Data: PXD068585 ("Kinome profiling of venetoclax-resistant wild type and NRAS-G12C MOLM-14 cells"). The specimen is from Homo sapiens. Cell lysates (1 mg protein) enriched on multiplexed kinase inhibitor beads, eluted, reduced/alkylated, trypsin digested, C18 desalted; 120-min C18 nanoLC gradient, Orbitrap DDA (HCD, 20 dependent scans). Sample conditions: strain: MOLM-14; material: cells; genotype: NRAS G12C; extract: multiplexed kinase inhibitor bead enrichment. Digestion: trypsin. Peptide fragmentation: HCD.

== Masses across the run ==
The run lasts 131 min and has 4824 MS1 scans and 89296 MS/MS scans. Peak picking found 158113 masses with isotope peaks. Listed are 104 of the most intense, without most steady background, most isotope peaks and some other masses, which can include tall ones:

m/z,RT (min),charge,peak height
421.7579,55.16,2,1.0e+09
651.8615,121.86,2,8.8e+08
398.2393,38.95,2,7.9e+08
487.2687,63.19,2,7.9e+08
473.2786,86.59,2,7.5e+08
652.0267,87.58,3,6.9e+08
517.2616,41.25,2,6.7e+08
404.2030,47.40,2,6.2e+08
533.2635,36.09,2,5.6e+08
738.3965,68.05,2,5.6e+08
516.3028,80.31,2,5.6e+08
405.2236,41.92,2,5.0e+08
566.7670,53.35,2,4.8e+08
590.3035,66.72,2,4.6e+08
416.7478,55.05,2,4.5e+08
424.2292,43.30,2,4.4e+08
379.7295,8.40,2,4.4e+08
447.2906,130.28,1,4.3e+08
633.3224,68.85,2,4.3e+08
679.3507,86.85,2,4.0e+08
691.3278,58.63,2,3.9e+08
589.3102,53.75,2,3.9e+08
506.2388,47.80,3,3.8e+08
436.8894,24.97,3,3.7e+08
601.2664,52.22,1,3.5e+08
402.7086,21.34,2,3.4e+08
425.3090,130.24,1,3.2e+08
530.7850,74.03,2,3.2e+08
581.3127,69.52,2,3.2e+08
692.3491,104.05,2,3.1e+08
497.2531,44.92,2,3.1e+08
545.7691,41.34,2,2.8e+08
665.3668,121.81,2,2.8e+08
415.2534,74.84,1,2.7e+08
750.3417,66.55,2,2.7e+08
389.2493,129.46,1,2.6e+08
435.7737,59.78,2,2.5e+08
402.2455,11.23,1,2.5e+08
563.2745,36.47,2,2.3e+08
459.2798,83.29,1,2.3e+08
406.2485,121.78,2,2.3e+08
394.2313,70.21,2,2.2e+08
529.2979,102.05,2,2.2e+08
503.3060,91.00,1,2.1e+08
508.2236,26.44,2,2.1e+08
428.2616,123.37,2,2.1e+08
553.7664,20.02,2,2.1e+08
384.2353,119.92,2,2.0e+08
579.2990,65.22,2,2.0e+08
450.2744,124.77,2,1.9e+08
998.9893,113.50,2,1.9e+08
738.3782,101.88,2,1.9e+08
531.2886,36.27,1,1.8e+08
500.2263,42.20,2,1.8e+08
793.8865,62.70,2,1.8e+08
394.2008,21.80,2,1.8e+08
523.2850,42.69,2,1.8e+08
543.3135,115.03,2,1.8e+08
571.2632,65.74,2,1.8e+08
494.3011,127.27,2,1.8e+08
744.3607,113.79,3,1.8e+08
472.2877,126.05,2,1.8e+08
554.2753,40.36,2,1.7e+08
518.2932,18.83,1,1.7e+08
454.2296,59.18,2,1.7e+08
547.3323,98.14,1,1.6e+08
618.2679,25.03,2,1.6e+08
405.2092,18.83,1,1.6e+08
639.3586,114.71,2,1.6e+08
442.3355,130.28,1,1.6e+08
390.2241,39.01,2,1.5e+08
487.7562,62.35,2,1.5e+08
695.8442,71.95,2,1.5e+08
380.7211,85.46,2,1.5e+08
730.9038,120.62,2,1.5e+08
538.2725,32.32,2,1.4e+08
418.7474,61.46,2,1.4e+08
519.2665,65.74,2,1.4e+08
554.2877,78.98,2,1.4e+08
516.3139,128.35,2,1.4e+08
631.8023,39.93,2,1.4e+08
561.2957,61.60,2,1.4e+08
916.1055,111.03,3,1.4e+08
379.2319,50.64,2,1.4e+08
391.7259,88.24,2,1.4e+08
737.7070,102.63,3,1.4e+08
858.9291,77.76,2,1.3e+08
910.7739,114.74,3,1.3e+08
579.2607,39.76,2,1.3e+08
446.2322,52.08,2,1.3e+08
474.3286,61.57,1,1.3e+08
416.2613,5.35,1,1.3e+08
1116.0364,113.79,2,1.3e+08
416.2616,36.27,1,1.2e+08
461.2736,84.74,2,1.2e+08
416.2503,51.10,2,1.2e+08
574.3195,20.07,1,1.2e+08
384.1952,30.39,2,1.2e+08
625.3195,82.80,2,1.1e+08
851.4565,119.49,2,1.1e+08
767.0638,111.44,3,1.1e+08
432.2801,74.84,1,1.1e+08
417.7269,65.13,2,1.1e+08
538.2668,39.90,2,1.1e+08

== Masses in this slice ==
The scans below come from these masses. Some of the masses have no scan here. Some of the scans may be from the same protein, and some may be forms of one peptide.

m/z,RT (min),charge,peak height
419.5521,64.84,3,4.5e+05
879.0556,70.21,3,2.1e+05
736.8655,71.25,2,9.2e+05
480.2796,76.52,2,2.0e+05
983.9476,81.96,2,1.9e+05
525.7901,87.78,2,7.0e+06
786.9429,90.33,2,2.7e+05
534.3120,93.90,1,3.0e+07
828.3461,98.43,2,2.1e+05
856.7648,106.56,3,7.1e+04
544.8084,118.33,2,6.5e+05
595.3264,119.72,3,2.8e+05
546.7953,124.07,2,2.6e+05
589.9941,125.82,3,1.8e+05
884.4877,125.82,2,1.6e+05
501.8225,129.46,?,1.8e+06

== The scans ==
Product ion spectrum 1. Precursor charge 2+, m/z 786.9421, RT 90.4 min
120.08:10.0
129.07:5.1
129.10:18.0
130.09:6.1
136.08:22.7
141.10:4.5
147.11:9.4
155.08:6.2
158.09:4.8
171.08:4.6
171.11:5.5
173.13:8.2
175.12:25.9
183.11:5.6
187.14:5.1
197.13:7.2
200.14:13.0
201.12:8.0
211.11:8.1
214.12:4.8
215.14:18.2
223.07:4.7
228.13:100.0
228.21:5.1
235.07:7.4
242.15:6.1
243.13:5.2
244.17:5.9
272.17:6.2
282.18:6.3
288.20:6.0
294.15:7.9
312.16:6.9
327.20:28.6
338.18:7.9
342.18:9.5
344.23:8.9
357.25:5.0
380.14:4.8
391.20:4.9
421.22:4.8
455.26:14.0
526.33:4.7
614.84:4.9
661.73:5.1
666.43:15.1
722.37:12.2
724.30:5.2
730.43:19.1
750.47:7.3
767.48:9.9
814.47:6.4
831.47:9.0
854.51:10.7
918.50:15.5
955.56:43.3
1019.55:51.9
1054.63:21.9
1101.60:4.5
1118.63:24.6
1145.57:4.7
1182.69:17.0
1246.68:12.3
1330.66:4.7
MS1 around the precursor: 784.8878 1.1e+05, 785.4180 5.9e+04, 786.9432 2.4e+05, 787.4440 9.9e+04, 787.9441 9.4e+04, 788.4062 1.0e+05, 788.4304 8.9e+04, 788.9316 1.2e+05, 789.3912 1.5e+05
Identified fragments: 175.12 -> y1, 421.22 -> y3, 730.43 -> y6, 831.47 -> y7, 918.50 -> y8, 1019.55 -> y9, 1118.63 -> y10, 1246.68 -> y11, 228.13 -> b2, 327.20 -> b3, 455.26 -> b4, 158.09 -> y1-NH3, 666.43 -> y6-CH4SO, 767.48 -> y7-CH4SO, 854.51 -> y8-CH4SO, 955.56 -> y9-CH4SO, 1054.63 -> y10-CH4SO, 1101.60 -> y10-NH3, 1182.69 -> y11-CH4SO, 614.84 -> y11-H2O²⁺, 211.11 -> b2-NH3, 200.14 -> a2, 173.13 -> internal VT-CO, 183.11 -> internal VT-H2O, 197.13 -> internal PV, 201.12 -> internal VT, 214.12 -> internal NV, 342.18 -> internal NVQ
Peptide call: LNVQVTSTPVIVM[+15.9949]R (0.99)

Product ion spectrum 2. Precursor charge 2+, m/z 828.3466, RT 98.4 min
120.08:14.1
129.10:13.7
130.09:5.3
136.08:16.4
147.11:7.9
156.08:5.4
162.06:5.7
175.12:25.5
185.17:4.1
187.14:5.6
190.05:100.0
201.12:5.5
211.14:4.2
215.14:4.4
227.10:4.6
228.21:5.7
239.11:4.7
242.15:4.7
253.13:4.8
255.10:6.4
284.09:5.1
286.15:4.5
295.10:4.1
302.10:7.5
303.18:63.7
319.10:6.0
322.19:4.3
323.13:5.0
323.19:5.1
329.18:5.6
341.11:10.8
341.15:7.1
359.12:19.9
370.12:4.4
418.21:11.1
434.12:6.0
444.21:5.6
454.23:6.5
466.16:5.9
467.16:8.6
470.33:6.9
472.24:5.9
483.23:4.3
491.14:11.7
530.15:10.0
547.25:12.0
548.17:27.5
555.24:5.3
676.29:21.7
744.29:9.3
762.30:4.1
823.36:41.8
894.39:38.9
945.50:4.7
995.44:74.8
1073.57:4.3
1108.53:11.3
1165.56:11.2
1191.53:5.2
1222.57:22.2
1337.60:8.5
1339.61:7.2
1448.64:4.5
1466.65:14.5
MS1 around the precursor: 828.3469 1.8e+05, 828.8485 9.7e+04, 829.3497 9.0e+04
Identified fragments: 175.12 -> y1, 303.18 -> y2, 418.21 -> y3, 547.25 -> y4, 676.29 -> y5, 823.36 -> y6, 894.39 -> y7, 995.44 -> y8, 1108.53 -> y9, 1165.56 -> y10, 1222.57 -> y11, 1337.60 -> y12, 1466.65 -> y13, 190.05 -> b1, 319.10 -> b2, 434.12 -> b3, 491.14 -> b4, 548.17 -> b5, 762.30 -> b7, 286.15 -> y2-NH3, 1448.64 -> y13-H2O, 255.10 -> b2-CH4SO, 370.12 -> b3-CH4SO, 530.15 -> b5-H2O, 744.29 -> b7-H2O, 162.06 -> a1, 187.14 -> internal LT-CO, 215.14 -> internal LT, 284.09 -> internal EDG-H2O, 302.10 -> internal EDG, 329.18 -> internal GGLT, 359.12 -> internal EDGG, 120.08 -> immonium F
Peptide call: [+42.0106]-M[+15.9949]EDGGLTAFEEDQR (0.99)

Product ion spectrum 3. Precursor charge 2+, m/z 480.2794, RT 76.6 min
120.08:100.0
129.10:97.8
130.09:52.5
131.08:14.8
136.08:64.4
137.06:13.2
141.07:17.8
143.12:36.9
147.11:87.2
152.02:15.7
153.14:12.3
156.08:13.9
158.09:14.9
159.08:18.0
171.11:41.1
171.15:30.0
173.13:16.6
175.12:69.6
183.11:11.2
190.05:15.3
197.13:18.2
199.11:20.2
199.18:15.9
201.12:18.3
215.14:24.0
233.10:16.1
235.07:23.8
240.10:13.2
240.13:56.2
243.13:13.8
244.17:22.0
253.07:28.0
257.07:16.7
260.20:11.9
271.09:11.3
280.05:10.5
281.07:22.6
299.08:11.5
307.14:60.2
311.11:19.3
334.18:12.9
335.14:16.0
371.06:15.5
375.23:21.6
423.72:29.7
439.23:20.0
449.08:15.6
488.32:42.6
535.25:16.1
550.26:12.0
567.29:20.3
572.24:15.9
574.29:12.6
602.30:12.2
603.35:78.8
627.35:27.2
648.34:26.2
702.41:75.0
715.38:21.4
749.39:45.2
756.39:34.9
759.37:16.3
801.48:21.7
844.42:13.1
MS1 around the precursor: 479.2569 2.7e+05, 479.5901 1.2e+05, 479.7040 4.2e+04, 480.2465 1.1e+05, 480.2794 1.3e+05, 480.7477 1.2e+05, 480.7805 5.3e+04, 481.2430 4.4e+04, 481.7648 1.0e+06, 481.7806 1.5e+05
Identified fragments: 175.12 -> y1, 375.23 -> y3, 488.32 -> y4, 603.35 -> y5, 702.41 -> y6, 801.48 -> y7, 159.08 -> b2, 158.09 -> y1-NH3, 141.07 -> b2-H2O, 240.13 -> b3-H2O, 131.08 -> a2
Peptide call: GTVVDIISR (0.99)

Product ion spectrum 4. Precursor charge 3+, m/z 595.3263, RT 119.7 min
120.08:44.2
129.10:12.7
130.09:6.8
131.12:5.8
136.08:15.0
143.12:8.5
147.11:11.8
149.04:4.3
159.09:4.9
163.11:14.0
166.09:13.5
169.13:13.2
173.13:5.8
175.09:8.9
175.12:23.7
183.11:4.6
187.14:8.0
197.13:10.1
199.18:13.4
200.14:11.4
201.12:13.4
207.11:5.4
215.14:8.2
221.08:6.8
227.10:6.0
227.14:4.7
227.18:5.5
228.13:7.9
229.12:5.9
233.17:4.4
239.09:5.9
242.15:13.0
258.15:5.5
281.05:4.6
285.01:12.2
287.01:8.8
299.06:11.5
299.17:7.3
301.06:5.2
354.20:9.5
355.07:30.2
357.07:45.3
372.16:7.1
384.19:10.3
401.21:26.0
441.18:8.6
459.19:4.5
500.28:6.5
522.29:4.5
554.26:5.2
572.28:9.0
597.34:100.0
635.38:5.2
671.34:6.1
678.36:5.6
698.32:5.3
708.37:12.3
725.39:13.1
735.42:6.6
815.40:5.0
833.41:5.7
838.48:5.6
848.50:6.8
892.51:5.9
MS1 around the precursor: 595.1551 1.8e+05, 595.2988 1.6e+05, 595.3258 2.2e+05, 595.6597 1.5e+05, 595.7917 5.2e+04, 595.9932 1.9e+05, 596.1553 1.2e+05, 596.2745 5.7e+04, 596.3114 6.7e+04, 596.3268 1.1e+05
Identified fragments: 175.12 -> y1, 401.21 -> y3, 500.28 -> y4, 597.34 -> y5, 299.17 -> y5²⁺, 725.39 -> y6, 838.48 -> y7, 833.41 -> b8, 384.19 -> y3-NH3, 708.37 -> y6-NH3, 354.20 -> y6-H2O²⁺, 372.16 -> b3-H2O, 459.19 -> b4-H2O, 572.28 -> b5-H2O, 671.34 -> b6-H2O, 815.40 -> b8-H2O, 215.14 -> a2, 258.15 -> internal SGL
Peptide call: ELM[+15.9949]SLVSGLLQPVPER (0.90)

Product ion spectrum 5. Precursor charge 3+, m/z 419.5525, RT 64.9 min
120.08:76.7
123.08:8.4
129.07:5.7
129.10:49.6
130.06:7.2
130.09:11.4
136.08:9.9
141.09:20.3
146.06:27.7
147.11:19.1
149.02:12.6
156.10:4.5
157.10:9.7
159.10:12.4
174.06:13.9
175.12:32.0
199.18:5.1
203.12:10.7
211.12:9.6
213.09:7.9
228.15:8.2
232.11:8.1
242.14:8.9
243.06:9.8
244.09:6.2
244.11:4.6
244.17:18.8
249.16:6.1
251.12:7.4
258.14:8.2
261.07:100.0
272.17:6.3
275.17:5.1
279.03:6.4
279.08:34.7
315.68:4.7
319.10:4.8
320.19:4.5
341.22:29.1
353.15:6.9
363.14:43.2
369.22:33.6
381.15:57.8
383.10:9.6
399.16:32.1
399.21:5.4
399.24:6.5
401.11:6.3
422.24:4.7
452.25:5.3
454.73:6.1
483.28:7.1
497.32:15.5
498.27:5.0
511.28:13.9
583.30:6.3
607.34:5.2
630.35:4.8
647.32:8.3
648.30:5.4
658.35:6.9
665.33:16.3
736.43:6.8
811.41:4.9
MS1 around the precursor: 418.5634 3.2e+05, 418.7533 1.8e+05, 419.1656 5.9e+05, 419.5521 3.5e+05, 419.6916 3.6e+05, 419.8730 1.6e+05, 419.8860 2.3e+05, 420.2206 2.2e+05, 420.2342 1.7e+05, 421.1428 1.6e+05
Identified fragments: 147.11 -> y1, 244.17 -> y2, 341.22 -> y3, 228.15 -> b2, 511.28 -> b4, 658.35 -> b5, 129.10 -> y1-H2O, 130.09 -> y1-NH3, 452.25 -> y4-H2O, 211.12 -> b2-NH3, 483.28 -> a4, 630.35 -> a5, 120.08 -> immonium F
Peptide call: ARPWFEEPPK (0.99)

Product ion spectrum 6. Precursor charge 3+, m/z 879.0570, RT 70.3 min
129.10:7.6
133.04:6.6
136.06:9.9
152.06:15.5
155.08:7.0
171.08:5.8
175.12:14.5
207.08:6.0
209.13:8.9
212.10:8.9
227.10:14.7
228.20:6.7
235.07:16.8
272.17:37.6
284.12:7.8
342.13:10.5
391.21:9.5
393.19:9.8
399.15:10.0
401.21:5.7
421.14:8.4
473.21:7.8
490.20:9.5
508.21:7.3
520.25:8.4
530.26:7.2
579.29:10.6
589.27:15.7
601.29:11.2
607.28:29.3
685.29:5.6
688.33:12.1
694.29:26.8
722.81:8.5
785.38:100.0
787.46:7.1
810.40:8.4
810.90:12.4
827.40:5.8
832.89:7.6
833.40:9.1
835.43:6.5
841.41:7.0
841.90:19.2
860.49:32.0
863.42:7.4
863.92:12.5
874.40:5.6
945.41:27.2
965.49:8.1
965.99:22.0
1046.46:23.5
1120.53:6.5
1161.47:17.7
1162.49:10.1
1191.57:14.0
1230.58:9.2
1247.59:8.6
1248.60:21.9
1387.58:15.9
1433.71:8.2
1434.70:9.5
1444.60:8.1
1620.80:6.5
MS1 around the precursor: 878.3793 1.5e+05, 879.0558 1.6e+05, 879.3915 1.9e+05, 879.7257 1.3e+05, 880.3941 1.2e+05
Identified fragments: 175.12 -> y1, 272.17 -> y2, 401.21 -> y3, 530.26 -> y4, 601.29 -> y5, 688.33 -> y6, 785.38 -> y7, 393.19 -> y7²⁺, 945.41 -> y8, 473.21 -> y8²⁺, 1046.46 -> y9, 1161.47 -> y10, 1387.58 -> y12, 694.29 -> y12²⁺, 1444.60 -> y13, 722.81 -> y13²⁺, 508.21 -> b5, 607.28 -> b6, 1120.53 -> b11, 1191.57 -> b12, 1248.60 -> b13, 685.29 -> y12-H2O²⁺, 490.20 -> b5-H2O, 589.27 -> b6-H2O, 874.40 -> b9-H2O, 1230.58 -> b13-H2O, 579.29 -> a6, 155.08 -> internal PG, 227.10 -> internal PE, 284.12 -> internal GPE, 342.13 -> internal PED, 391.21 -> internal PGHV, 399.15 -> internal GPED, 133.04 -> immonium C(cam)
Peptide call: ESPGHVPSTLDAGPEDTC[+57.0215]PSAEEPR (0.99)

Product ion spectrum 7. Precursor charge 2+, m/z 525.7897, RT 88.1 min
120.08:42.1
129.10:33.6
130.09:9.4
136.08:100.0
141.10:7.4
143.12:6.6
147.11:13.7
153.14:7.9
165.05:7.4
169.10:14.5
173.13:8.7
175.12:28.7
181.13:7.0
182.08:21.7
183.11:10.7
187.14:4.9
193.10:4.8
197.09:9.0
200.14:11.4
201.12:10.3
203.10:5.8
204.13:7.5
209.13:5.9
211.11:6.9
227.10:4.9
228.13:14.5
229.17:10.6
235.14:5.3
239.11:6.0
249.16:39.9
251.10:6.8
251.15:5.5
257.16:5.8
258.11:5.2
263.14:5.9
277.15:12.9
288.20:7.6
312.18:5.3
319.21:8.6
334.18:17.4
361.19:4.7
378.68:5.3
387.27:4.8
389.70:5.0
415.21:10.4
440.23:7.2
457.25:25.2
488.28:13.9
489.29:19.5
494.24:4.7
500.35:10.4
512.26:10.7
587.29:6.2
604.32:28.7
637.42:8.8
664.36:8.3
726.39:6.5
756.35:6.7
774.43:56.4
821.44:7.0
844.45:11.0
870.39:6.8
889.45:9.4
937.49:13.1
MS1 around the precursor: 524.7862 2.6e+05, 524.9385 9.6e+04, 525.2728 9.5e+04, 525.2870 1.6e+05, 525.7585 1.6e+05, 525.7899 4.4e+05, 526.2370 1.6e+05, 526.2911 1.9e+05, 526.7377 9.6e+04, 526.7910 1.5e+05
Identified fragments: 175.12 -> y1, 457.25 -> y4, 604.32 -> y5, 774.43 -> y7, 937.49 -> y8, 277.15 -> b2, 334.18 -> b3, 440.23 -> y4-NH3, 587.29 -> y5-NH3, 249.16 -> a2, 120.08 -> immonium F, 136.08 -> immonium Y
Peptide call: LYGIFPQGR (0.99)

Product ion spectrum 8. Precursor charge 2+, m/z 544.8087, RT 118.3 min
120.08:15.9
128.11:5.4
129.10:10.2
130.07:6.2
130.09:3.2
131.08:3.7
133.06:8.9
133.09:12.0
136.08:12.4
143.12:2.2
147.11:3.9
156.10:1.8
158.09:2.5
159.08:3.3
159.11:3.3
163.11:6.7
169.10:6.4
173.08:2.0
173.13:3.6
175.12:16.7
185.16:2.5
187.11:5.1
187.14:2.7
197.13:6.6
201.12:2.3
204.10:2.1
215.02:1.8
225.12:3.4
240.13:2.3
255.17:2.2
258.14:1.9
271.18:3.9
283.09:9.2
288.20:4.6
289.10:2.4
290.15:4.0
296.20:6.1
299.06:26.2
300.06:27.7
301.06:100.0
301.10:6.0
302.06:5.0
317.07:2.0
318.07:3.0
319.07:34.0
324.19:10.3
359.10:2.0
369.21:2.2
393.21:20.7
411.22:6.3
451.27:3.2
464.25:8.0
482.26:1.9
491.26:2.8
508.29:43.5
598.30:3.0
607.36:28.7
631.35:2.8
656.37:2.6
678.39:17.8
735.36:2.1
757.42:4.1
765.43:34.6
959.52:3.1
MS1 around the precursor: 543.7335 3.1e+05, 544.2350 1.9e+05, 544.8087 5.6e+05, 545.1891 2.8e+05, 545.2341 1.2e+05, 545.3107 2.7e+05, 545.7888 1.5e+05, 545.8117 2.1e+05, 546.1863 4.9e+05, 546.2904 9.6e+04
Identified fragments: 175.12 -> y1, 288.20 -> y2, 451.27 -> y3, 508.29 -> y4, 607.36 -> y5, 678.39 -> y6, 765.43 -> y7, 225.12 -> b2, 324.19 -> b3, 411.22 -> b4, 482.26 -> b5, 158.09 -> y1-NH3, 271.18 -> y2-NH3, 491.26 -> y4-NH3, 393.21 -> b4-H2O, 464.25 -> b5-H2O, 197.13 -> a2, 296.20 -> a3, 240.13 -> internal VSA-H2O, 258.14 -> internal VSA, 136.08 -> immonium Y
Peptide call: [-17.0265]-QLVSAVGYLR (0.99)

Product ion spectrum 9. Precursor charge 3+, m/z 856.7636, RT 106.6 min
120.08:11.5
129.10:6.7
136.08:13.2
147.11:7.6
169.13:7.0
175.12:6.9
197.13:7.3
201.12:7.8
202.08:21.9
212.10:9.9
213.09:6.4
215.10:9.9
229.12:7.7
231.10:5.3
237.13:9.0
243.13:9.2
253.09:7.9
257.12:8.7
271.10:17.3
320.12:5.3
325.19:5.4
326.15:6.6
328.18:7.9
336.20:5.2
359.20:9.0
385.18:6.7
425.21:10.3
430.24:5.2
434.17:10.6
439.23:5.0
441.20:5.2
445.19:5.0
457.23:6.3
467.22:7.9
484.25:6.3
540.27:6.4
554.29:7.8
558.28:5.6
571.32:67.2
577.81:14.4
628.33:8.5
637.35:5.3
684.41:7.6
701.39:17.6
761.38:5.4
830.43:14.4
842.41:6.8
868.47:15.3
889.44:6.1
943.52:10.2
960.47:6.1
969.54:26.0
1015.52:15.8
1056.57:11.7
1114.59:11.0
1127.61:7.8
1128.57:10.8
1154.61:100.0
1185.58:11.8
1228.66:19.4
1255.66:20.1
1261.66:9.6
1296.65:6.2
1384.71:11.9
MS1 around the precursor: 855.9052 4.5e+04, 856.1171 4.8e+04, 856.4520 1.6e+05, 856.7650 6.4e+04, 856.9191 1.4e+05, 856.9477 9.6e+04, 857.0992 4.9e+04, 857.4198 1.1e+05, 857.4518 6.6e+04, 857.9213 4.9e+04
Identified fragments: 175.12 -> y1, 359.20 -> y3, 761.38 -> y7, 889.44 -> y8, 960.47 -> y9, 1128.57 -> y11, 1185.58 -> y12
Peptide call: C[+57.0215]LSQSLPLPVSAEGPAAQTTAEPSR selected as M+1 (0.85); another sequence or form (0.15)

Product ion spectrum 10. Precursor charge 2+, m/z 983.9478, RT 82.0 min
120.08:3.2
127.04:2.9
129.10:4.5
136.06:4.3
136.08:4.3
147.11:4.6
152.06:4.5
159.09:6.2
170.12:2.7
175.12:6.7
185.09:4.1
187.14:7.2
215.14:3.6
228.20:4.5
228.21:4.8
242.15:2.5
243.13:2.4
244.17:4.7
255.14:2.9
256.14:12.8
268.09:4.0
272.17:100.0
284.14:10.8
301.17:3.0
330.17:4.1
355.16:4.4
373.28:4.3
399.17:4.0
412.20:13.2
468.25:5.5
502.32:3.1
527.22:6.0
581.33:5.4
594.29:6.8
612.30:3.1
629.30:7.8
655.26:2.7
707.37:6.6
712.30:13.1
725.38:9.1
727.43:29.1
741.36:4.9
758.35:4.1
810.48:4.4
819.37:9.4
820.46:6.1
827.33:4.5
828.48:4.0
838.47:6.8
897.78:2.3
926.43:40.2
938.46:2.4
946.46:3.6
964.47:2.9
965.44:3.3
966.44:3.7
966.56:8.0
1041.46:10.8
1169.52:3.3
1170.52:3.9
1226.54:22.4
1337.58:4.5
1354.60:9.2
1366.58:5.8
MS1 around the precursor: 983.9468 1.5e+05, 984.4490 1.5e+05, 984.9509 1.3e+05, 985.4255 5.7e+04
Identified fragments: 175.12 -> y1, 272.17 -> y2, 629.30 -> y6, 758.35 -> y7, 1169.52 -> y11, 1226.54 -> y12, 1354.60 -> y13, 819.37 -> y15²⁺, 215.14 -> b2, 330.17 -> b3, 741.36 -> b6, 926.43 -> b8, 1041.46 -> b9, 255.14 -> y2-NH3, 1337.58 -> y13-NH3, 187.14 -> a2, 256.14 -> internal PW-CO, 284.14 -> internal PW, 355.16 -> internal PAEG, 399.17 -> internal DPW, 412.20 -> internal PWQ, 527.22 -> internal DPWQ, 712.30 -> internal PWQGQD, 159.09 -> immonium W, 1170.52 -> y11 isotope
Peptide call: TLDPWQGQDPAEGGQDPR (0.99)

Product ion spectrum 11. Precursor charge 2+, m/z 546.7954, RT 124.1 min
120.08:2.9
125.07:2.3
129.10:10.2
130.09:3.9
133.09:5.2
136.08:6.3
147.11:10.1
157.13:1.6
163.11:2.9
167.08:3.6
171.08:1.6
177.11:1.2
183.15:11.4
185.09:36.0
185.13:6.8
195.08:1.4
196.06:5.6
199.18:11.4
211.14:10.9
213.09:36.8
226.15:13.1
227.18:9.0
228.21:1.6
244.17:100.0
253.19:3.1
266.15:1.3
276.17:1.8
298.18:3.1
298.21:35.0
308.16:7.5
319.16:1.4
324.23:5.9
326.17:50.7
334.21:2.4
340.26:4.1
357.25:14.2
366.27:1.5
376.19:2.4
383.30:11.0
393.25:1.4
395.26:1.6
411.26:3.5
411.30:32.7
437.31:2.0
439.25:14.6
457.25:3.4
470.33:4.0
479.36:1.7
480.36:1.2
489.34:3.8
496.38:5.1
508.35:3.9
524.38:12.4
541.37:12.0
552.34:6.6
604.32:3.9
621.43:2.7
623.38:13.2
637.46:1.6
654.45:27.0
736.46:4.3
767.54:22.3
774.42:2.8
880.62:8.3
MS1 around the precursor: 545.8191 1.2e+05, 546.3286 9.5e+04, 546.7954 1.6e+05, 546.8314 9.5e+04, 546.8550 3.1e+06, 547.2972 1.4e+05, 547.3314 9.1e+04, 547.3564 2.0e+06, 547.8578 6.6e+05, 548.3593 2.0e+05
Identified fragments: 457.25 -> y4, 604.32 -> y5, 774.42 -> y7, 319.16 -> b2, 376.19 -> b3, 120.08 -> immonium F, 136.08 -> immonium Y
Peptide call: [+42.0106]-LYGIFPQGR (0.30); another sequence or form (0.70)

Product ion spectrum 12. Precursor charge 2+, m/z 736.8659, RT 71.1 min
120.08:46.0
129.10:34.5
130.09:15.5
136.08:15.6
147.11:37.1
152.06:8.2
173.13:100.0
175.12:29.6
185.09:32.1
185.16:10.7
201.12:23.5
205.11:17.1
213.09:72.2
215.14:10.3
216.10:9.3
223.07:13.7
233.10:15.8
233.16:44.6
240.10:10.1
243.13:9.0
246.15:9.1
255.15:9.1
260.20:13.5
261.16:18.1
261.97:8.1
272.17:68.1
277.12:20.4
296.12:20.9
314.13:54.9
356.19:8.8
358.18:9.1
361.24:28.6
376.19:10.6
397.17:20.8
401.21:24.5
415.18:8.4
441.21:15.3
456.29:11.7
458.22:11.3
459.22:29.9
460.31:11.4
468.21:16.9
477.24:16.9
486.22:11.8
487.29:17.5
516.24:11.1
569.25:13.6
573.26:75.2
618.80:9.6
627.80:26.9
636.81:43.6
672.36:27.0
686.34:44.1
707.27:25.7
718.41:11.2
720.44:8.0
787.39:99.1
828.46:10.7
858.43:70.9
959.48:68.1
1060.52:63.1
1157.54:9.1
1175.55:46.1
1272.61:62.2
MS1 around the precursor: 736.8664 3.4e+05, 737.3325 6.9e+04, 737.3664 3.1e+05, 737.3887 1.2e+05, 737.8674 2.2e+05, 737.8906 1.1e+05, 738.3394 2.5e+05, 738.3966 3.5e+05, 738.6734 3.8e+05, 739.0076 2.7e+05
Identified fragments: 175.12 -> y1, 272.17 -> y2, 401.21 -> y3, 516.24 -> y4, 573.26 -> y5, 858.43 -> y8, 959.48 -> y9, 1060.52 -> y10, 1175.55 -> y11, 1272.61 -> y12, 636.81 -> y12²⁺, 201.12 -> b2, 255.15 -> y2-NH3, 1157.54 -> y11-H2O, 627.80 -> y12-H2O²⁺, 173.13 -> a2, 185.09 -> internal PD-CO, 213.09 -> internal PD, 215.14 -> internal TL, 296.12 -> internal PDT-H2O, 314.13 -> internal PDT, 415.18 -> internal PDTT, 486.22 -> internal PDTTA
Peptide call: SLPDTTATLGDEPR (0.99)

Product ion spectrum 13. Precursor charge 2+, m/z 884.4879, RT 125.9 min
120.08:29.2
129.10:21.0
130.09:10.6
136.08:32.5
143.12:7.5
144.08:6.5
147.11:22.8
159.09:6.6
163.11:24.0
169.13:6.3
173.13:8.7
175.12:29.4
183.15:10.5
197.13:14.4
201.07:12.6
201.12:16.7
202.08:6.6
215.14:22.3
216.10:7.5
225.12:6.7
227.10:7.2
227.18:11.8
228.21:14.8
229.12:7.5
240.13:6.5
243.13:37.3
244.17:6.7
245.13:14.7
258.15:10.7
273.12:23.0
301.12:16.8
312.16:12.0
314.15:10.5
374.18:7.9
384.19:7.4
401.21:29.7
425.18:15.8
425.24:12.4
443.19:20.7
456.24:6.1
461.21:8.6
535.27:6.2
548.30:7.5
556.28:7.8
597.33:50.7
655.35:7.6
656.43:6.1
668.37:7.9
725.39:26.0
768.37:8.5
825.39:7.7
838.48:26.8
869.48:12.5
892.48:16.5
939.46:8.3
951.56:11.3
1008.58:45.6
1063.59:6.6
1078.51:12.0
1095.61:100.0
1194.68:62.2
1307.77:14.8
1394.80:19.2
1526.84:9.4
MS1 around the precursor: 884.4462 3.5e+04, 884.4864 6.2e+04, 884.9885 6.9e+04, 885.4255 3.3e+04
Compared with scan 4, this peptide measures about 16.00 Da lighter. Recurring here: scan 4's y1, y3, y5, y6 and y7.
Identified fragments: 175.12 -> y1, 401.21 -> y3, 597.33 -> y5, 725.39 -> y6, 838.48 -> y7, 951.56 -> y8, 1008.58 -> y9, 1095.61 -> y10, 1194.68 -> y11, 1307.77 -> y12, 1394.80 -> y13, 243.13 -> b2, 374.18 -> b3, 461.21 -> b4, 384.19 -> y3-NH3, 225.12 -> b2-H2O, 443.19 -> b4-H2O, 556.28 -> b5-H2O, 655.35 -> b6-H2O, 215.14 -> a2, 169.13 -> internal PV-CO, 173.13 -> internal SL-CO, 197.13 -> internal PV, 201.12 -> internal SL, 227.10 -> internal PE, 227.18 -> internal LL, 240.13 -> internal SGL-H2O, 245.13 -> internal LM, 258.15 -> internal SGL
Peptide call: ELMSLVSGLLQPVPER (0.99)

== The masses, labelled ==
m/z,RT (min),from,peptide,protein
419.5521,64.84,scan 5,ARPWFEEPPK,PASK
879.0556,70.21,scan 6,ESPGHVPSTLDAGPEDTC[+57.0215]PSAEEPR,PASK
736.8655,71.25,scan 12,SLPDTTATLGDEPR,CHKA
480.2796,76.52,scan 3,GTVVDIISR,PASK
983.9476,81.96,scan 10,TLDPWQGQDPAEGGQDPR,PASK
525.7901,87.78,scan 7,LYGIFPQGR,CHKA
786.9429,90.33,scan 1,LNVQVTSTPVIVM[+15.9949]R,PASK
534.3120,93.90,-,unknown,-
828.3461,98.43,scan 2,[+42.0106]-M[+15.9949]EDGGLTAFEEDQR,PASK
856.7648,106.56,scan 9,C[+57.0215]LSQSLPLPVSAEGPAAQTTAEPSR selected as M+1,PASK
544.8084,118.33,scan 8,[-17.0265]-QLVSAVGYLR,PASK
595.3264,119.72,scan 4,ELM[+15.9949]SLVSGLLQPVPER,PASK
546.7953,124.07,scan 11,[+42.0106]-LYGIFPQGR (only a guess),"CHKA, if the peptide is right"
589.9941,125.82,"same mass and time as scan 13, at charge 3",ELMSLVSGLLQPVPER,PASK
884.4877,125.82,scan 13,ELMSLVSGLLQPVPER,PASK
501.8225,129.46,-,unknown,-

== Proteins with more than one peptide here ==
- Scans 1, 2, 3, 4, 5, 6, 8, 9, 10 and 13: 9 peptides of PAS domain-containing serine/threonine-protein kinase (PASK, Q96RG2). These scans cover residues 1-39, 198-206, 421-438, 842-880, 972-981, 1111-1120 and 1223-1238 of its 1323 residues.
- Scans 7 and 12: 2 peptides of Choline kinase alpha (CHKA, P35790). These scans cover residues 128-141 and 196-204 of its 457 residues. Scan 11 may belong here too.